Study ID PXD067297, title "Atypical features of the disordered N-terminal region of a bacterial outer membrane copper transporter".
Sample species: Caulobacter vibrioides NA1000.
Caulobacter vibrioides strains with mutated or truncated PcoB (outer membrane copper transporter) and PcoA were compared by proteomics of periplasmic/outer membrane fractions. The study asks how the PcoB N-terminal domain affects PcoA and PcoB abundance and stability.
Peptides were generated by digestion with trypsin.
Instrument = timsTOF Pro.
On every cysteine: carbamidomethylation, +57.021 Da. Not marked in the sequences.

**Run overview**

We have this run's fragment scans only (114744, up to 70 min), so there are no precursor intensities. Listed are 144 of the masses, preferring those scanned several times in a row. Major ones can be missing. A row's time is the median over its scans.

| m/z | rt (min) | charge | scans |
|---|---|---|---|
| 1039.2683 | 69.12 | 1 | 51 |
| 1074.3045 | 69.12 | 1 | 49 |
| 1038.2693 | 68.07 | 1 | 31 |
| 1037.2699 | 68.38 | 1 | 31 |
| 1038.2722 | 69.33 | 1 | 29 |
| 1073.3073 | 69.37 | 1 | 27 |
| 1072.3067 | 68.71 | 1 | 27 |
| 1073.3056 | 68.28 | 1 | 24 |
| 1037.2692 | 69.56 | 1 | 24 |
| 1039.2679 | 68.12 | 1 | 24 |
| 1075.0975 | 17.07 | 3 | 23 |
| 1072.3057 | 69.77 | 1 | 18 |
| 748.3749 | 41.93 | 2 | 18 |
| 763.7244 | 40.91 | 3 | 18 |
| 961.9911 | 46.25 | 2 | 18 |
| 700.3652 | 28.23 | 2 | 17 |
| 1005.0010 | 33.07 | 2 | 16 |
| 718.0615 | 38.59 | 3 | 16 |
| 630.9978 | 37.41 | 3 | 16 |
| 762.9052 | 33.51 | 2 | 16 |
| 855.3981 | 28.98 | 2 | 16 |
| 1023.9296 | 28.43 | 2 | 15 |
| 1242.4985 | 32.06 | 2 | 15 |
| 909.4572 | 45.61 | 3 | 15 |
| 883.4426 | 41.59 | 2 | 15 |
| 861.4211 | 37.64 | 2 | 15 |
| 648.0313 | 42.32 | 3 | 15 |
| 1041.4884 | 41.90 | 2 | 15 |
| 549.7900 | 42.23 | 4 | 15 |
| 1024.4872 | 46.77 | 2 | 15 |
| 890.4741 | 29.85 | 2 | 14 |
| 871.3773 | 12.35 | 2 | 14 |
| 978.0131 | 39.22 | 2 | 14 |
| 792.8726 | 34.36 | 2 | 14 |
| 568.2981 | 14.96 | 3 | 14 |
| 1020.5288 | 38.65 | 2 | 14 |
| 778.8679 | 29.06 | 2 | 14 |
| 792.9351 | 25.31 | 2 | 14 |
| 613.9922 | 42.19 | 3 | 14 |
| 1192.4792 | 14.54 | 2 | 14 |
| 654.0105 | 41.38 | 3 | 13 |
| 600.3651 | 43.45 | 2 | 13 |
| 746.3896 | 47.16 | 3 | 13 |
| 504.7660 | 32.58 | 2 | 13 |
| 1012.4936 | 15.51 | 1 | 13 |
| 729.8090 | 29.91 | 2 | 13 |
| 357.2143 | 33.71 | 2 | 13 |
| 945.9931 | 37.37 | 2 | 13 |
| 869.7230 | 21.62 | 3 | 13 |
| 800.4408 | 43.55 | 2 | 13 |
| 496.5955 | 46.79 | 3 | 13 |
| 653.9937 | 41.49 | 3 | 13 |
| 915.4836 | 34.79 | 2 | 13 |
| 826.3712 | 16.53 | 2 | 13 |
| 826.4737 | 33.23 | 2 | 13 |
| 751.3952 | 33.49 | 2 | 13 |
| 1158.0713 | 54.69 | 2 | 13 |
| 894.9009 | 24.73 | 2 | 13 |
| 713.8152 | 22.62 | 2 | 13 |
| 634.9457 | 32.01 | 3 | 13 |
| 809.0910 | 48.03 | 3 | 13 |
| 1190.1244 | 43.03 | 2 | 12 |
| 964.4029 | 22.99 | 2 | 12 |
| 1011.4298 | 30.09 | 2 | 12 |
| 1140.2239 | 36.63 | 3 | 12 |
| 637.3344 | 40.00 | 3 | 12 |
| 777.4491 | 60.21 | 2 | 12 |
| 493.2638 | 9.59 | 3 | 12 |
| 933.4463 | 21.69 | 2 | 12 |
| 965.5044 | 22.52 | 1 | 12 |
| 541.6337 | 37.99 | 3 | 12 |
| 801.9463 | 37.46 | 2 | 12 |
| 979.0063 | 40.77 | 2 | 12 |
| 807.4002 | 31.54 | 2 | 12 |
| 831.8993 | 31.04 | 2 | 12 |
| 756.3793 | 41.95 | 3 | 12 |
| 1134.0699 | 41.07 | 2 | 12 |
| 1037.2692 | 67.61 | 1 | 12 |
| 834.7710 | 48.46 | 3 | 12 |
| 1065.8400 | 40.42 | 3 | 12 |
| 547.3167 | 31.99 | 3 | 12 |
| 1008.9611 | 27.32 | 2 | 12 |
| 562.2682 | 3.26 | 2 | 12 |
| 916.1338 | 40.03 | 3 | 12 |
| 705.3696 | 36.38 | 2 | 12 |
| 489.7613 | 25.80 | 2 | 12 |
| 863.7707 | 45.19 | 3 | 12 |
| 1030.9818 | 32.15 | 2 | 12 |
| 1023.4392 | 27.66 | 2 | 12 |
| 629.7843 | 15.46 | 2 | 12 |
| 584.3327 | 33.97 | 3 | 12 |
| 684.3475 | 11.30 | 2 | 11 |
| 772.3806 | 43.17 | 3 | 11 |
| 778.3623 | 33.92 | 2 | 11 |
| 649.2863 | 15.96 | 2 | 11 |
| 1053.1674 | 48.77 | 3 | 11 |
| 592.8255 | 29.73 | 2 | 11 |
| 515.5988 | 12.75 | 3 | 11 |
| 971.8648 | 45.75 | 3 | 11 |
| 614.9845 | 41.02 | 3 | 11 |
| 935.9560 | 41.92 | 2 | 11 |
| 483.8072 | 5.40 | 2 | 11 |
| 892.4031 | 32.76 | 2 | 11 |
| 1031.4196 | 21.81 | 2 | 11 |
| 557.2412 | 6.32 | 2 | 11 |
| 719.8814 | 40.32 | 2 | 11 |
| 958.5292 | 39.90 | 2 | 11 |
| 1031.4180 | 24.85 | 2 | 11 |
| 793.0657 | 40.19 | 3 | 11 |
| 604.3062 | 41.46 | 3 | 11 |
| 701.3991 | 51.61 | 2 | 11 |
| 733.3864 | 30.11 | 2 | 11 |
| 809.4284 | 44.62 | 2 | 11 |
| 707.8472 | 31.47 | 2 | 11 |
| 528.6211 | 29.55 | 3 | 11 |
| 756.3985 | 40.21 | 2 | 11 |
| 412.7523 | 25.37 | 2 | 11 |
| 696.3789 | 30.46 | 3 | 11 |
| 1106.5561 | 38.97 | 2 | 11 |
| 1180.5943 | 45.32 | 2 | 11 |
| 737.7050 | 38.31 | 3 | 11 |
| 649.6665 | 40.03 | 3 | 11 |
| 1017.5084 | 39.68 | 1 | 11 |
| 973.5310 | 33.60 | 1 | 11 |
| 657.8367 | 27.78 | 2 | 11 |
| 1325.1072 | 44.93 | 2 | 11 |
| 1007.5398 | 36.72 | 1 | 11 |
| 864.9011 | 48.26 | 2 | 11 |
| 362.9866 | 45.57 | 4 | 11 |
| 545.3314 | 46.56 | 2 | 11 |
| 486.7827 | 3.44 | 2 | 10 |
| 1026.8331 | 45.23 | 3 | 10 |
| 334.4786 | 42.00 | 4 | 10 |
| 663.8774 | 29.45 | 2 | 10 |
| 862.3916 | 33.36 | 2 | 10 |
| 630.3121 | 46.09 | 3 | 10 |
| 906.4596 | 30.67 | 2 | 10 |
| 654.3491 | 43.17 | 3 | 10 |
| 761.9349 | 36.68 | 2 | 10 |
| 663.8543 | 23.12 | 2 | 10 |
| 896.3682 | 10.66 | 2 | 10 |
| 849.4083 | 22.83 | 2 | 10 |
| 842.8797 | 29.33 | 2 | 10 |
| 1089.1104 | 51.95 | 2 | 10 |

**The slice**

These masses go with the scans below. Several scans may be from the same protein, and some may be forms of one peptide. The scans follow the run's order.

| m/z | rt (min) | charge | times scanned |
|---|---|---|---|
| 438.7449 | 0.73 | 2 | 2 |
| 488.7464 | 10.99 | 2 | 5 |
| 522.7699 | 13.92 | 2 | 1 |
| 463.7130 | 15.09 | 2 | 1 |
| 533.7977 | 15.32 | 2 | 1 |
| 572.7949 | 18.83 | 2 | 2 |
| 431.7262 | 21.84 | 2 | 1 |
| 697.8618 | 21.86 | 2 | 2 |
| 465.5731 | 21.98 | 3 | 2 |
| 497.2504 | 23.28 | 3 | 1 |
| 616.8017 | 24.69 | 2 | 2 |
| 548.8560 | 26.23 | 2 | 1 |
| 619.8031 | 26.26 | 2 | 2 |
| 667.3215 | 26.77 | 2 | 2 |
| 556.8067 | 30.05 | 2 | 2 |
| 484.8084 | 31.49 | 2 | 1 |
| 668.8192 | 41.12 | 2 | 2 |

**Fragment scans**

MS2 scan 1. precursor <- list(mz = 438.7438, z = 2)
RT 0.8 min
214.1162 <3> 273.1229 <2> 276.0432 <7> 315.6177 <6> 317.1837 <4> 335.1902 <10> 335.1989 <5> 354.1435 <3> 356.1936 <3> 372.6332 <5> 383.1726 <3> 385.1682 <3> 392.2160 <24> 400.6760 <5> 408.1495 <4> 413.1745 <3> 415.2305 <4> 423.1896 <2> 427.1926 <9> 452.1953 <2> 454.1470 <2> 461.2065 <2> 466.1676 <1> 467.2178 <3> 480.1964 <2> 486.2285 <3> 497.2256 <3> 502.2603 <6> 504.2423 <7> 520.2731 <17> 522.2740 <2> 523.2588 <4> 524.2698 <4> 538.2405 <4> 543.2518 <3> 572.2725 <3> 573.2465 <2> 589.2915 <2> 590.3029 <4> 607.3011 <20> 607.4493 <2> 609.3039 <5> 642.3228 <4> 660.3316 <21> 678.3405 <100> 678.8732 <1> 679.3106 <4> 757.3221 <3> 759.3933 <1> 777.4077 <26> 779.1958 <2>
Potential peptides:
  VVASQGTSK [almost certain, 99%]
Fragment matches: 317.1837: y3-H2O, 335.1902: y3, 392.2160: y4, 502.2603: y5-H2O, 520.2731: y5, 589.2915: y6-H2O, 607.3011: y6, 660.3316: y7-H2O, 678.3405: y7, 759.3933: y8-H2O, 777.4077: y8

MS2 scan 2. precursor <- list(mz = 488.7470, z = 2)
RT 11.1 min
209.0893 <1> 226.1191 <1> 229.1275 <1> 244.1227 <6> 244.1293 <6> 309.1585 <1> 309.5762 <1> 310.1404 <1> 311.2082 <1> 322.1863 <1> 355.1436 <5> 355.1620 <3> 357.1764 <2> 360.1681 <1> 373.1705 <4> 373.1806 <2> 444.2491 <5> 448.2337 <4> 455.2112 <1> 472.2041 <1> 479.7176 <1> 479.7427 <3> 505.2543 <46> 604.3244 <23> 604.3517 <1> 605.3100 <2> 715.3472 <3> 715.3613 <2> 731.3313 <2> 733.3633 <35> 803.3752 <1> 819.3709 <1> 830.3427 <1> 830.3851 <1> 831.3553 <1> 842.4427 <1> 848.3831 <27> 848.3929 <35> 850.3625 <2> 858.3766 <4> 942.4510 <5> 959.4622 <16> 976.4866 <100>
Potential peptides:
  KDEVGAMAR [almost certain, 99%]
Fragment matches: 226.1191: b2-H2O, 229.1275: y2-NH3, 244.1293: b2, 355.1620: b3-H2O, 357.1764: int EVGA, 360.1681: y3-NH3, 373.1705: b3, 448.2337: y4, 455.2112: b4-NH3, 479.7427: prec-H2O++, 505.2543: y5, 604.3244: y6, 715.3613: y7-H2O, 731.3313: b7, 733.3633: y7, 830.3851: y8-H2O, 848.3929: y8, 976.4866: prec

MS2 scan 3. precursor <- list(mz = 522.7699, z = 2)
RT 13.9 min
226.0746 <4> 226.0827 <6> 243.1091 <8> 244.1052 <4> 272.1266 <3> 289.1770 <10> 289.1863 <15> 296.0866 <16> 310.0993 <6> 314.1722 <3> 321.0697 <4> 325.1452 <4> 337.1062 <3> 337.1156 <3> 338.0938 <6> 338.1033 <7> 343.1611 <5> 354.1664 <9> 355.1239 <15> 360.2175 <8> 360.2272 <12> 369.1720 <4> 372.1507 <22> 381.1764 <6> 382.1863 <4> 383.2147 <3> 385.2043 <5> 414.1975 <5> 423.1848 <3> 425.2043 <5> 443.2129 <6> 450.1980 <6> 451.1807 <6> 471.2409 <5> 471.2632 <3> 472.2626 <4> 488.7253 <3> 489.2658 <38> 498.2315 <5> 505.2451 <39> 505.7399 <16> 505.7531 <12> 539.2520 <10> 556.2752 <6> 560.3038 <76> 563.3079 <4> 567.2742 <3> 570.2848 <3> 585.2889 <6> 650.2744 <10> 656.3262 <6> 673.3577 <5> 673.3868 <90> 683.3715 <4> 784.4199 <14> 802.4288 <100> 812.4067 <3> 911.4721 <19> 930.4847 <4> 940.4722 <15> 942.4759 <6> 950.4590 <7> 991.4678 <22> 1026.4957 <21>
Potential peptides:
  NQELAEAAAK [almost certain, 99%]
Fragment matches: 226.0827: b2-NH3, 243.1091: b2, 289.1863: y3, 314.1722: int ELA, 343.1611: int AEAA, 355.1239: b3-NH3, 360.2272: y4, 372.1507: b3, 385.2043: int LAEA, 443.2129: int ELAE, 489.2658: y5, 556.2752: b5, 560.3038: y6, 673.3868: y7, 784.4199: y8-H2O, 802.4288: y8, 930.4847: y9

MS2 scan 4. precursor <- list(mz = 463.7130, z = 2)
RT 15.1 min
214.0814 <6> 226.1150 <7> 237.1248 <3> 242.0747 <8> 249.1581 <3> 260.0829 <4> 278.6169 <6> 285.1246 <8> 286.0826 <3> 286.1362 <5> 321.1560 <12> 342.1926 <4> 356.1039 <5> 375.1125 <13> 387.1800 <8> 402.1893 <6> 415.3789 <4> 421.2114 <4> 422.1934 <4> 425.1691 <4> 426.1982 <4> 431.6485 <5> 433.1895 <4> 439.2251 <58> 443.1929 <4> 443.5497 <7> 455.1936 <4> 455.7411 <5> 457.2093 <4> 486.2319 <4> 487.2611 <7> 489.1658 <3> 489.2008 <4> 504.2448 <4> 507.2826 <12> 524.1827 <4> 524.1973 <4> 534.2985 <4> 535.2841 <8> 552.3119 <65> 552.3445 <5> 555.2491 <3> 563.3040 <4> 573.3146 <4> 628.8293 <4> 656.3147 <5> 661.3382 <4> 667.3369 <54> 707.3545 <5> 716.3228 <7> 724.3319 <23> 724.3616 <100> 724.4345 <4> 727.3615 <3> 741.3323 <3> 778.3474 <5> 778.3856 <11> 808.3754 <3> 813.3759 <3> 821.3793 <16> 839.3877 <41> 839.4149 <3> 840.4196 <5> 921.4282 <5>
Potential peptides:
  SDGDLTYR [almost certain, 99%]
Fragment matches: 242.0747: b3-H2O, 260.0829: b3, 286.1362: int GDL, 321.1560: y2-NH3, 375.1125: b4, 421.2114: y3-H2O, 422.1934: y3-NH3, 439.2251: y3, 455.1936: prec-NH3++, 534.2985: y4-H2O, 535.2841: y4-NH3, 552.3119: y4, 667.3369: y5, 724.3616: y6, 821.3793: y7-H2O, 839.3877: y7

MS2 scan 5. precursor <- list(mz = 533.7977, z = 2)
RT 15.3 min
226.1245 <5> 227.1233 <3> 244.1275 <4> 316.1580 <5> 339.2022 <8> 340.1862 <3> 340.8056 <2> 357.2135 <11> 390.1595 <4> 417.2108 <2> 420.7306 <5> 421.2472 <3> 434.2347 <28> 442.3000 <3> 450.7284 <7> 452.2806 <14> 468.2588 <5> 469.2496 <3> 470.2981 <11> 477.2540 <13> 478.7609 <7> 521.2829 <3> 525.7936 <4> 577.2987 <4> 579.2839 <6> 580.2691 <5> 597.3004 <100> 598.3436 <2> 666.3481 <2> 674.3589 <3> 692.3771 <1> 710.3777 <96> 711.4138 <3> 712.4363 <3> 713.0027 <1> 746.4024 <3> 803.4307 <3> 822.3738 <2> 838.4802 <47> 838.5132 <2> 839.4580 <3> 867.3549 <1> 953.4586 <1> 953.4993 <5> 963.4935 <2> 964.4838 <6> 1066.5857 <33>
Potential peptides:
  LDKIYTSAR [almost certain, 99%]
Fragment matches: 244.1275: int DK, 316.1580: y3-NH3, 339.2022: b3-H2O, 340.1862: b3-NH3, 357.2135: b3, 417.2108: y4-NH3, 434.2347: y4, 442.3000: a4, 452.2806: b4-H2O, 468.2588: y8-H2O++, 470.2981: b4, 477.2540: y8++, 579.2839: y5-H2O, 580.2691: y5-NH3, 597.3004: y5, 692.3771: y6-H2O, 710.3777: y6, 803.4307: b7-H2O, 838.4802: y7, 953.4993: y8, 1066.5857: prec

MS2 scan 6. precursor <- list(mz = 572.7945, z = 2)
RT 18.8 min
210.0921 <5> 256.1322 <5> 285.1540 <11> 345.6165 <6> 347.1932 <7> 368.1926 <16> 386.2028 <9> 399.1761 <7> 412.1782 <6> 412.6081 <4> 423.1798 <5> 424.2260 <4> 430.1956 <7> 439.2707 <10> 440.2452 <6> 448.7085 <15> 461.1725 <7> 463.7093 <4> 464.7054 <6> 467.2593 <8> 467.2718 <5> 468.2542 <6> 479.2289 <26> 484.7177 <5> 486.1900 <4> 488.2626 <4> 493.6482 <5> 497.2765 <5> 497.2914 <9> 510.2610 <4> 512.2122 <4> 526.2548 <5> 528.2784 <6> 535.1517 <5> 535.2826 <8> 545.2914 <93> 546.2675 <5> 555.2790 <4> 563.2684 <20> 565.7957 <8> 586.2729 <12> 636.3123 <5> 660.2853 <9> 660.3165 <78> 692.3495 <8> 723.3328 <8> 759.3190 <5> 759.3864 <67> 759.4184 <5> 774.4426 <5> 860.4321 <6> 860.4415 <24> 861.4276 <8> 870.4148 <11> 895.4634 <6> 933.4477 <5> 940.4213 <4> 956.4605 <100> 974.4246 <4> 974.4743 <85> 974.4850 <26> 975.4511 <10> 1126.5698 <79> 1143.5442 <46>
Potential peptides:
  GINTVDPTAEK [almost certain, 99%]
Fragment matches: 285.1540: b3, 347.1932: y3, 368.1926: b4-H2O, 386.2028: b4, 467.2593: b5-H2O, 479.2289: y9-NH3++, 535.2826: y10-H2O++, 545.2914: y5, 660.3165: y6, 759.3864: y7, 860.4321: y8, 956.4605: y9-H2O, 974.4743: y9

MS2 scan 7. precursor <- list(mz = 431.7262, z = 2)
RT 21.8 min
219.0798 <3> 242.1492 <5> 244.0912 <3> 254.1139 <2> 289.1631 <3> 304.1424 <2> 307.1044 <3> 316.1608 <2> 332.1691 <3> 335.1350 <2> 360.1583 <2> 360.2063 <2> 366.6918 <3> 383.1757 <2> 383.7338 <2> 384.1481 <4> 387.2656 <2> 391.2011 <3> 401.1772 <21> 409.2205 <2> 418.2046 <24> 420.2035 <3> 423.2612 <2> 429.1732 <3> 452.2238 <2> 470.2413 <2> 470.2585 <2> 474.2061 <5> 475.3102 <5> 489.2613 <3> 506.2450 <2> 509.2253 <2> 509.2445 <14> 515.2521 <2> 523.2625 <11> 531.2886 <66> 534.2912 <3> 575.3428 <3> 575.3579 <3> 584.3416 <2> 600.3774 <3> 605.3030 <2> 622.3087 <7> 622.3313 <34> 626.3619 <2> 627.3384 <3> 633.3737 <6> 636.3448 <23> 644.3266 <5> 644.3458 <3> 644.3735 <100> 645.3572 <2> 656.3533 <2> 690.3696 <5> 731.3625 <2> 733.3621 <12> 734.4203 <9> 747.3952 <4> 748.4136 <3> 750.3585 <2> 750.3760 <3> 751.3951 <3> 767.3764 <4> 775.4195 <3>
Potential peptides:
  SMLINER [almost certain, 98%]
Fragment matches: 219.0798: b2, 244.0912: int NE, 401.1772: y3-NH3, 418.2046: y3, 470.2585: int LINE, 531.2886: y4, 626.3619: y5-H2O, 644.3735: y5, 775.4195: y6

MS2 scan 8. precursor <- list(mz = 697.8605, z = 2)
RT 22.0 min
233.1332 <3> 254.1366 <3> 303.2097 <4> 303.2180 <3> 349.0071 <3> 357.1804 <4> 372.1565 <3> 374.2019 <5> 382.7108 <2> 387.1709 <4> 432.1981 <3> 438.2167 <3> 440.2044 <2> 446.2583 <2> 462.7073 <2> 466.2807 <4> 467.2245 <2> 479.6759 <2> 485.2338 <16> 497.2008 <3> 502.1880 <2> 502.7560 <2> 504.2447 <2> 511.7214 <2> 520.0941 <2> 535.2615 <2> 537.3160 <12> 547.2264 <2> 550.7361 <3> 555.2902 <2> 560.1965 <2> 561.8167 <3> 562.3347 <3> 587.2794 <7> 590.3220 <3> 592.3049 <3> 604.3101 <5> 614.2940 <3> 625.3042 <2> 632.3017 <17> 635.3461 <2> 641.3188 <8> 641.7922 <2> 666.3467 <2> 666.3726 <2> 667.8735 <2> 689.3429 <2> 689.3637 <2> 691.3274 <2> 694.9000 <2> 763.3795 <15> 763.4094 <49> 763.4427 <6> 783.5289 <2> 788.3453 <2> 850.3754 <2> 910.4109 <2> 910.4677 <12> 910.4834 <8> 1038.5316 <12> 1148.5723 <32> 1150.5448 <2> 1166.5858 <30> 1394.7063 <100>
Potential peptides:
  LDQQFPEAYKR [almost certain, 99%]
Fragment matches: 303.2180: y2, 357.1804: b3, 466.2807: y3, 467.2245: b4-H2O, 485.2338: b4, 537.3160: y4, 604.3101: a5, 614.2940: b5-H2O, 632.3017: b5, 641.3188: y10++, 666.3467: y5, 689.3429: prec-NH3++, 763.4094: y6, 910.4834: y7, 1038.5316: y8, 1148.5723: y9-H2O, 1166.5858: y9, 1394.7063: prec

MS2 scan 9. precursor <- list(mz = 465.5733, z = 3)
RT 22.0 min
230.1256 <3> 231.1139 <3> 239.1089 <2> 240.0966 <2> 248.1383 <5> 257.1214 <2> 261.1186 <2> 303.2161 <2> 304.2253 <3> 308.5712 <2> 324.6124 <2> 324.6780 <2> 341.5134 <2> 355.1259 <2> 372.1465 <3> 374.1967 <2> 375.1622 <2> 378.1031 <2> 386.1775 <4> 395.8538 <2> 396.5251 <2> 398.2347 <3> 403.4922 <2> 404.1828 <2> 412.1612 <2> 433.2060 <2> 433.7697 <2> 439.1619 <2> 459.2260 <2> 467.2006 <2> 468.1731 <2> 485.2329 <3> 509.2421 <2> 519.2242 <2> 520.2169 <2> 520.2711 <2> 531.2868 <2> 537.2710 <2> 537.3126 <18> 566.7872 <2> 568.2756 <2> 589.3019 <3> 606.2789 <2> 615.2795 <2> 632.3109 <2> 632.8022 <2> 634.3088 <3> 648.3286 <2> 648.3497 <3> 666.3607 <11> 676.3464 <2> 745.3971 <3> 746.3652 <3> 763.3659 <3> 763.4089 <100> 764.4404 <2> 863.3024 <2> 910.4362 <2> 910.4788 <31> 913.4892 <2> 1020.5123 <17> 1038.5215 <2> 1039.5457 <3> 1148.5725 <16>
The same neutral mass as scan 8, at another charge and at about the same time. The peaks in common include scan 8's b4, b5, y2, y4, y5, y6, y7 and y8.
Potential peptides:
  LDQQFPEAYKR [almost certain, 99%]
Fragment matches: 303.2161: y2, 324.6780: y5-H2O++, 485.2329: b4, 537.3126: y4, 589.3019: int PEAYK, 615.2795: b5-NH3, 632.3109: b5, 632.8022: y10-NH3++, 648.3497: y5-H2O, 666.3607: y5, 745.3971: y6-H2O, 763.4089: y6, 910.4788: y7, 1020.5123: y8-H2O, 1038.5215: y8, 1148.5725: y9-H2O

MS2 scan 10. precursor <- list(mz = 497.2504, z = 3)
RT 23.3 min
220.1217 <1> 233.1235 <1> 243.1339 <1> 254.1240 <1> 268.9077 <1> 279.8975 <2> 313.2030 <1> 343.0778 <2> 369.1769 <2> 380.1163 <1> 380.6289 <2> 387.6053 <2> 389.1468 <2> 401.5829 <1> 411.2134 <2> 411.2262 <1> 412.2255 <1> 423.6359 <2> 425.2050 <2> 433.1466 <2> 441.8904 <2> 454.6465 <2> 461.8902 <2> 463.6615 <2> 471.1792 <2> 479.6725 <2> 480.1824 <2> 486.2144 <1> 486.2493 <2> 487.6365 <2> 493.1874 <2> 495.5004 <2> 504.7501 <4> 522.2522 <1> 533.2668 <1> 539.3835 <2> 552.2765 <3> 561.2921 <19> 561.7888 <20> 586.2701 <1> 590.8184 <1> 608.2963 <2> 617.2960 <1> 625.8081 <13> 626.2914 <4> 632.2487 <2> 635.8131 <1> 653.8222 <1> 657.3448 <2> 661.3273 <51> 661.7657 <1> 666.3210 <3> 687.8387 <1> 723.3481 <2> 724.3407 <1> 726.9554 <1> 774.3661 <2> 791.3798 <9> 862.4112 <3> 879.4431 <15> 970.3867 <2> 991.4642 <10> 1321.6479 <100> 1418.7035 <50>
Potential peptides:
  APAELEASEFNRR [almost certain, 99%]
Fragment matches: 243.1339: int EL, 369.1769: b4, 411.2262: int PAEL, 504.7501: y8++, 561.2921: y9++, 561.7888: y9++ isotope, 617.2960: y10-NH3++, 625.8081: y10++, 661.3273: y11++, 791.3798: y6-NH3, 862.4112: y7-NH3, 879.4431: y7, 991.4642: y8-NH3, 1321.6479: y11, 1418.7035: y12

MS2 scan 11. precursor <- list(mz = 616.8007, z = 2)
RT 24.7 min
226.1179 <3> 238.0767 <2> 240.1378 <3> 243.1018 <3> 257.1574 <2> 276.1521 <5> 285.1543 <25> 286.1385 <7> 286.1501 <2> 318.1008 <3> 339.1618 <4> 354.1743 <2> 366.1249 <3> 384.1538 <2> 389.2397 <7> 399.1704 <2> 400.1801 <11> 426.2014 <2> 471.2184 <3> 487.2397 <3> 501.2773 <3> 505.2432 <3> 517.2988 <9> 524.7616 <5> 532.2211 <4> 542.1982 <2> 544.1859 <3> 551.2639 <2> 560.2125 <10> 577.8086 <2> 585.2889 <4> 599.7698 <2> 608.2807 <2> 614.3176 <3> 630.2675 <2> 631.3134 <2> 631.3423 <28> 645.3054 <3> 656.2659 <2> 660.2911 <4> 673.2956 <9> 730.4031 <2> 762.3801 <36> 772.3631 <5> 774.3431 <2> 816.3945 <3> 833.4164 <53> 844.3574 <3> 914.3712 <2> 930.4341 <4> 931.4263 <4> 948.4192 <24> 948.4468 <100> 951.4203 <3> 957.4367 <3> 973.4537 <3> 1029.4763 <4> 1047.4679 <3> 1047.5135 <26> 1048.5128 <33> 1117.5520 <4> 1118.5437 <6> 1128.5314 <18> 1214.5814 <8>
Potential peptides:
  NAVDAMNQIEK [almost certain, 99%]
Fragment matches: 257.1574: a3, 276.1521: y2, 285.1543: b3, 286.1385: int AVD, 389.2397: y3, 400.1801: b4, 471.2184: b5, 517.2988: y4, 551.2639: y10-NH3++, 608.2807: prec-NH3++, 614.3176: y5-NH3, 631.3423: y5, 762.3801: y6, 816.3945: y7-NH3, 833.4164: y7, 844.3574: b8, 930.4341: y8-H2O, 931.4263: y8-NH3, 948.4468: y8, 957.4367: b9, 1047.5135: y9, 1048.5128: y9 isotope, 1118.5437: y10

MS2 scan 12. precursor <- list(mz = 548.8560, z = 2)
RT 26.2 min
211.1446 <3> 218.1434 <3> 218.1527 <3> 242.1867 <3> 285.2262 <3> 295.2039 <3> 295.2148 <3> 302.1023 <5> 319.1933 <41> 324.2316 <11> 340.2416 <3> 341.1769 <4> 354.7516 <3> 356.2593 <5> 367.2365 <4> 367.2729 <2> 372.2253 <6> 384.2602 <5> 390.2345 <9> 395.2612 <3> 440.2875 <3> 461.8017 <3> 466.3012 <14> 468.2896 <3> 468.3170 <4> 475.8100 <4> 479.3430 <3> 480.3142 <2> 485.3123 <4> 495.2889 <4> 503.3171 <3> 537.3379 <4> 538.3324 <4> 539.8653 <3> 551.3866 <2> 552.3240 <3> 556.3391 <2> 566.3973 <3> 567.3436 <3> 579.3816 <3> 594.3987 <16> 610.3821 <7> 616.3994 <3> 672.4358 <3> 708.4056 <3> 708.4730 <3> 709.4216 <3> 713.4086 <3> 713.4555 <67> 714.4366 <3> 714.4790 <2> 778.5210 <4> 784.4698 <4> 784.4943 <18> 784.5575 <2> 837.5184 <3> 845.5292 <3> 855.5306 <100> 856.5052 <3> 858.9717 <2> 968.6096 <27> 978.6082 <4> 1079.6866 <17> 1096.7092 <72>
Potential peptides:
  KIAAPLIATAK [almost certain, 99%]
Fragment matches: 211.1446: int PL, 218.1527: y2, 242.1867: b2, 285.2262: a3, 295.2148: b3-H2O, 319.1933: y3, 367.2365: b4-NH3, 372.2253: y4-H2O, 384.2602: b4, 390.2345: y4, 440.2875: b9++, 475.8100: b10++, 485.3123: y5-H2O, 503.3171: y5, 594.3987: b6, 616.3994: y6, 713.4555: y7, 778.5210: b8, 784.4943: y8, 837.5184: y9-H2O, 855.5306: y9, 968.6096: y10, 1096.7092: prec

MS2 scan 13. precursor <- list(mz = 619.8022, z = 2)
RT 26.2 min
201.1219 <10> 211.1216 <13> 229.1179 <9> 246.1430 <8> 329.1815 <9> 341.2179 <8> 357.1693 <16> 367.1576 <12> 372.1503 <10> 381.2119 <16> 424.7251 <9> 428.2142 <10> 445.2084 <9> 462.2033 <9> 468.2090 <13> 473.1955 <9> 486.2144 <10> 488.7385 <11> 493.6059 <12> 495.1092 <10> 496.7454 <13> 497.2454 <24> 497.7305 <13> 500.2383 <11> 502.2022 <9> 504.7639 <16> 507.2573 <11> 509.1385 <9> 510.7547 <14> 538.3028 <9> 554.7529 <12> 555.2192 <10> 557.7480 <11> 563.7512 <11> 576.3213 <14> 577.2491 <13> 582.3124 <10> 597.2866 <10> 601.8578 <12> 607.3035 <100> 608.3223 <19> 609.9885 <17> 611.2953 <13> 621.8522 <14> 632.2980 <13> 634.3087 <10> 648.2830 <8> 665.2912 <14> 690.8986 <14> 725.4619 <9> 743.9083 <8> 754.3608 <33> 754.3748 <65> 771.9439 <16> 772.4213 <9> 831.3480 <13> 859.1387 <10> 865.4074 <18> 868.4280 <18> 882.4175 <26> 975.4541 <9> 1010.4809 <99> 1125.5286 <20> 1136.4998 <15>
Compared with scan 9, the neutral mass is about 156.11 Da lighter. The peaks in common include scan 9's b5. Moved by the same mass: that scan's y4 to 381.2119 (y3 here), y6 to 607.3035 (y5 here), y7 to 754.3748 (y6 here).
Potential peptides:
  LDQQFPEAYK [almost certain, 98%]
Fragment matches: 201.1219: a2, 229.1179: b2, 329.1815: a3, 372.1503: int DQQ, 381.2119: y3, 445.2084: int FPEA, 468.2090: b4-NH3, 496.7454: y8-H2O++, 497.2454: y8-NH3++, 554.7529: y9-NH3++, 607.3035: y5, 611.2953: prec-NH3++, 632.2980: b5, 754.3748: y6, 865.4074: y7-NH3, 1010.4809: y8, 1125.5286: y9

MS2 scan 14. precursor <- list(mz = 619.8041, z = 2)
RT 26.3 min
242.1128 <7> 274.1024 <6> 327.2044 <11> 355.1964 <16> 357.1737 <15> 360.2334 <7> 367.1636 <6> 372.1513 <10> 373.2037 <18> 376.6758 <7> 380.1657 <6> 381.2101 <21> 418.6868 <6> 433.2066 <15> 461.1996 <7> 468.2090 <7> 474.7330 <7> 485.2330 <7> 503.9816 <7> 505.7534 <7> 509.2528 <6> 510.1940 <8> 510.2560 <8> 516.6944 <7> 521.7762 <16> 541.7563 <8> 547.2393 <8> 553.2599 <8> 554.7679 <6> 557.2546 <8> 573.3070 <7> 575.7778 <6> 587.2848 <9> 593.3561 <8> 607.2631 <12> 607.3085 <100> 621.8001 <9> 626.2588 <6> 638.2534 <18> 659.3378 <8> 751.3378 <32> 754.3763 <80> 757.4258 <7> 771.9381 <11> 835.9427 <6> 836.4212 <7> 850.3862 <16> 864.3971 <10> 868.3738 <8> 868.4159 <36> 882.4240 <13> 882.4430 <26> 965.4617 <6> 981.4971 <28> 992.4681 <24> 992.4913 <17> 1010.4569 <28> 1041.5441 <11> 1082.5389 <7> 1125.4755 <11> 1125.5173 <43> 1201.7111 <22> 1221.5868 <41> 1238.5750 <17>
Same precursor as scan 13 and at about the same time. Recurring here: that scan's y3, y5, y6 and y9.
Potential peptides:
  LDQQFPEAYK [almost certain, 99%]
Fragment matches: 357.1737: b3, 372.1513: int DQQ, 381.2101: y3, 433.2066: y7-NH3++, 461.1996: int PEAY, 468.2090: b4-NH3, 485.2330: b4, 505.7534: y8++, 510.2560: y4, 607.3085: y5, 754.3763: y6, 882.4430: y7, 992.4913: y8-H2O, 1125.5173: y9

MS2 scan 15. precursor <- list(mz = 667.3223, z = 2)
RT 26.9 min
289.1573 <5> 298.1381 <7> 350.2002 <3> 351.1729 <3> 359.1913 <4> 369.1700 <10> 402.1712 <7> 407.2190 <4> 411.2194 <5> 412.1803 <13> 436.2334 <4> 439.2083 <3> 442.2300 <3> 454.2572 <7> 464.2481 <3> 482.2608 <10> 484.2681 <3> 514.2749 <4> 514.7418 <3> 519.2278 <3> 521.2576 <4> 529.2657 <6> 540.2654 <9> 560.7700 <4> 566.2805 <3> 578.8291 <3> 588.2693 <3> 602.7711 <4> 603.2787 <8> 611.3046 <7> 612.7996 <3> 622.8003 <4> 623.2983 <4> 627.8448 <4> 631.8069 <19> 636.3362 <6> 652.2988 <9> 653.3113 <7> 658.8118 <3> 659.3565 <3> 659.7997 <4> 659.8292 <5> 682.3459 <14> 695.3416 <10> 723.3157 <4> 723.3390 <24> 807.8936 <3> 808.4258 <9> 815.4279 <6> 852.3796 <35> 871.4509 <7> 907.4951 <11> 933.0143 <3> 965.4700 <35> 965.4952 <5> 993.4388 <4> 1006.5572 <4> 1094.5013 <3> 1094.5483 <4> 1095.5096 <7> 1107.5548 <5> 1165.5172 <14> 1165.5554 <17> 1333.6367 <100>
Against scan 10, the neutral mass is about 156.10 Da lighter. Shared peaks include that scan's b4. Moved by the same mass: scan 10's y7 to 723.3390 (y6 here), y11 to 1165.5554 (y10 here).
Potential peptides:
  APAELEASEFNR [almost certain, 99%]
Fragment matches: 289.1573: y2, 298.1381: int PAE, 351.1729: b4-H2O, 369.1700: b4, 436.2334: y3, 464.2481: b5-H2O, 482.2608: b5, 540.2654: int PAELE, 611.3046: b6, 622.8003: y11-H2O++, 623.2983: y11-NH3++, 631.8069: y11++, 652.2988: y5, 658.8118: prec-NH3++, 682.3459: b7, 723.3390: y6, 852.3796: y7, 965.4700: y8, 1094.5013: y9, 1165.5554: y10, 1333.6367: prec

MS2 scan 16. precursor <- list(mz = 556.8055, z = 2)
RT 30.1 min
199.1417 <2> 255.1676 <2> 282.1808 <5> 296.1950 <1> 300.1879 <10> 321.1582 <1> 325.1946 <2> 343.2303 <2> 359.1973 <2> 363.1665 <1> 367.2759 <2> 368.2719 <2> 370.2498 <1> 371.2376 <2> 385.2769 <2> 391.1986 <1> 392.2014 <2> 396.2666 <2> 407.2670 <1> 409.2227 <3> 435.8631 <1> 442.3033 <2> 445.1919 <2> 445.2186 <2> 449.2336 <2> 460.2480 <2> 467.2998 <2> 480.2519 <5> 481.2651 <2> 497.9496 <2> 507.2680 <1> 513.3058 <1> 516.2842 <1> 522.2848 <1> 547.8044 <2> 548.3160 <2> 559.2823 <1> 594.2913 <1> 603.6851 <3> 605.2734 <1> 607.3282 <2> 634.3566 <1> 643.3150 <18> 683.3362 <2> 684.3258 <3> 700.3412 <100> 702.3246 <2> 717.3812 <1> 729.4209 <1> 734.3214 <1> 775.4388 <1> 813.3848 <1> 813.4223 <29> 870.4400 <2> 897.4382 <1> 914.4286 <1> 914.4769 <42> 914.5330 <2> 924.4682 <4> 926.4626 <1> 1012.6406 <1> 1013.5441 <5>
Potential peptides:
  VVTIGYAAYR [almost certain, 99%]
Fragment matches: 199.1417: b2, 282.1808: b3-H2O, 300.1879: b3, 321.1582: y2-NH3, 363.1665: int GYAA, 409.2227: y3, 449.2336: y8-NH3++, 480.2519: y4, 507.2680: y9++, 547.8044: prec-H2O++, 643.3150: y5, 700.3412: y6, 775.4388: b8, 813.4223: y7, 897.4382: y8-NH3, 914.4769: y8, 1013.5441: y9

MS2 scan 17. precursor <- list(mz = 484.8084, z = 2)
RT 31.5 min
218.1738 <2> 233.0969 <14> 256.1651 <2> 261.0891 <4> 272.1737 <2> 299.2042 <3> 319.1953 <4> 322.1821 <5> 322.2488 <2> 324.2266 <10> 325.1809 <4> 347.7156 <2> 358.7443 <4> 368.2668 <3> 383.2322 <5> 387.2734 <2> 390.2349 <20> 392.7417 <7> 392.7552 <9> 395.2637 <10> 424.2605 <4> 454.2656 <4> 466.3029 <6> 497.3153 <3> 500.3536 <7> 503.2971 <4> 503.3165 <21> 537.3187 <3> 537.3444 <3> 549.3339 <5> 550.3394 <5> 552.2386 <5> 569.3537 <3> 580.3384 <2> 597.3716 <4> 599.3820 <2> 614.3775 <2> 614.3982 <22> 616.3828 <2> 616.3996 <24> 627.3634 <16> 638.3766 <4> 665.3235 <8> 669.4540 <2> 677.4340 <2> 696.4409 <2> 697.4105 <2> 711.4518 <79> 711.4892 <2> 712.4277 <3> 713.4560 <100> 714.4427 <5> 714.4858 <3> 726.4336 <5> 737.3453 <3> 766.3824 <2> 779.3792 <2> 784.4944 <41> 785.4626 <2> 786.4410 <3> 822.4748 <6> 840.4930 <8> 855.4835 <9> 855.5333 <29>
Compared with scan 12, this peptide measures about 128.10 Da lighter. Recurring here: that scan's y3, y4, y5, y6, y7, y8 and y9. Moved by the same mass: that scan's b4 to 256.1651 (b3 here), b6 to 466.3029 (b5 here).
Potential peptides:
  IAAPLIATAK [almost certain, 99%]
Fragment matches: 256.1651: b3, 319.1953: y3, 324.2266: int PLI, 390.2349: y4, 392.7552: y8++, 395.2637: int APLI, 466.3029: b5, 503.3165: y5, 599.3820: y6-NH3, 616.3996: y6, 696.4409: y7-NH3, 713.4560: y7, 784.4944: y8, 855.5333: y9

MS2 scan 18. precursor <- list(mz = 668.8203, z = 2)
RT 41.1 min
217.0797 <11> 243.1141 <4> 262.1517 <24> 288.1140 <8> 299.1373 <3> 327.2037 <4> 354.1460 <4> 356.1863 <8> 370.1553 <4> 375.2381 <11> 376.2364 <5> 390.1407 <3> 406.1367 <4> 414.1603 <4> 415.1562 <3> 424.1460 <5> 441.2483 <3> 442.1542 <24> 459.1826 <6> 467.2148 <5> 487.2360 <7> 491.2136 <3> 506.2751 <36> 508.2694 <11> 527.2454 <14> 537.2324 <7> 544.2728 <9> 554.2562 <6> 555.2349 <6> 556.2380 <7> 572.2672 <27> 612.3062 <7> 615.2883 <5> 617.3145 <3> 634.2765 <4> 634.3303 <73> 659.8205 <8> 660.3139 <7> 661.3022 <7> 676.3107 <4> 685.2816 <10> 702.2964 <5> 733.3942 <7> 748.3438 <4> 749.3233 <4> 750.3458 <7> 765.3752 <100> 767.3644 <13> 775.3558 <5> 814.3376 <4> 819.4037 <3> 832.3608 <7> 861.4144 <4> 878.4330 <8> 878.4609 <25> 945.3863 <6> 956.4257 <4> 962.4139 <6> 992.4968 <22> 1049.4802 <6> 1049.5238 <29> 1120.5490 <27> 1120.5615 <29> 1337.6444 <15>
Potential peptides:
  SEAGNLMQMISR [almost certain, 99%]
Fragment matches: 217.0797: b2, 262.1517: y2, 288.1140: b3, 375.2381: y3, 442.1542: b5-NH3, 459.1826: b5, 487.2360: int NLMQ, 506.2751: y4, 544.2728: a6, 554.2562: b6-H2O, 555.2349: b6-NH3, 572.2672: b6, 617.3145: y5-NH3, 634.3303: y5, 659.8205: prec-H2O++, 660.3139: prec-NH3++, 748.3438: y6-NH3, 765.3752: y6, 814.3376: b8-NH3, 878.4609: y7, 945.3863: b9-NH3, 962.4139: b9, 992.4968: y8, 1049.5238: y9, 1120.5615: y10

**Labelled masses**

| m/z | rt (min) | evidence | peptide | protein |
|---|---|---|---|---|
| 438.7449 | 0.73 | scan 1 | VVASQGTSK | Methyl-accepting chemotaxis protein (A0A0H3C535) |
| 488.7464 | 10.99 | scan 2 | KDEVGAMAR | Methyl-accepting chemotaxis protein (A0A0H3C535) |
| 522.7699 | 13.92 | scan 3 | NQELAEAAAK | Methyl-accepting chemotaxis protein (A0A0H3C535) |
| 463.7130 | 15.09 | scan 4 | SDGDLTYR | Methyl-accepting chemotaxis protein (A0A0H3C535) |
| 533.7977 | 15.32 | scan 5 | LDKIYTSAR | Methyl-accepting chemotaxis protein (A0A0H3C535) |
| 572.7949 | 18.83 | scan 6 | GINTVDPTAEK | Methyl-accepting chemotaxis protein (A0A0H3C535) |
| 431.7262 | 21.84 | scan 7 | SMLINER | Methyl-accepting chemotaxis protein (A0A0H3C535) |
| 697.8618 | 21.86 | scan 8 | LDQQFPEAYKR | Methyl-accepting chemotaxis protein (A0A0H3C535) |
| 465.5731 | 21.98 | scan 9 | LDQQFPEAYKR | Methyl-accepting chemotaxis protein (A0A0H3C535) |
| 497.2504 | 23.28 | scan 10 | APAELEASEFNRR | Methyl-accepting chemotaxis protein (A0A0H3C535) |
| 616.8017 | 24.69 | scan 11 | NAVDAMNQIEK | Methyl-accepting chemotaxis protein (A0A0H3C535) |
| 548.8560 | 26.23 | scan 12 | KIAAPLIATAK | Methyl-accepting chemotaxis protein (A0A0H3C535) |
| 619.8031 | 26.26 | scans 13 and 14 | LDQQFPEAYK | Methyl-accepting chemotaxis protein (A0A0H3C535) |
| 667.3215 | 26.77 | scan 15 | APAELEASEFNR | Methyl-accepting chemotaxis protein (A0A0H3C535) |
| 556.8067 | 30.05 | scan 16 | VVTIGYAAYR | Methyl-accepting chemotaxis protein (A0A0H3C535) |
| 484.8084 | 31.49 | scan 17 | IAAPLIATAK | Methyl-accepting chemotaxis protein (A0A0H3C535) |
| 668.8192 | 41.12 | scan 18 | SEAGNLMQMISR | Methyl-accepting chemotaxis protein (A0A0H3C535) |

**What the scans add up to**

- Scans 1, 2, 3, 4, 5, 6, 7, 8, 9, 10, 11, 12, 13, 14, 15, 16, 17 and 18: 16 peptides of Methyl-accepting chemotaxis protein (CCNA_00348, A0A0H3C535). These scans cover residues 42-80, 102-112, 121-129, 212-222, 242-250, 283-292, 309-327, 422-432 and 579-590 of its 667 residues.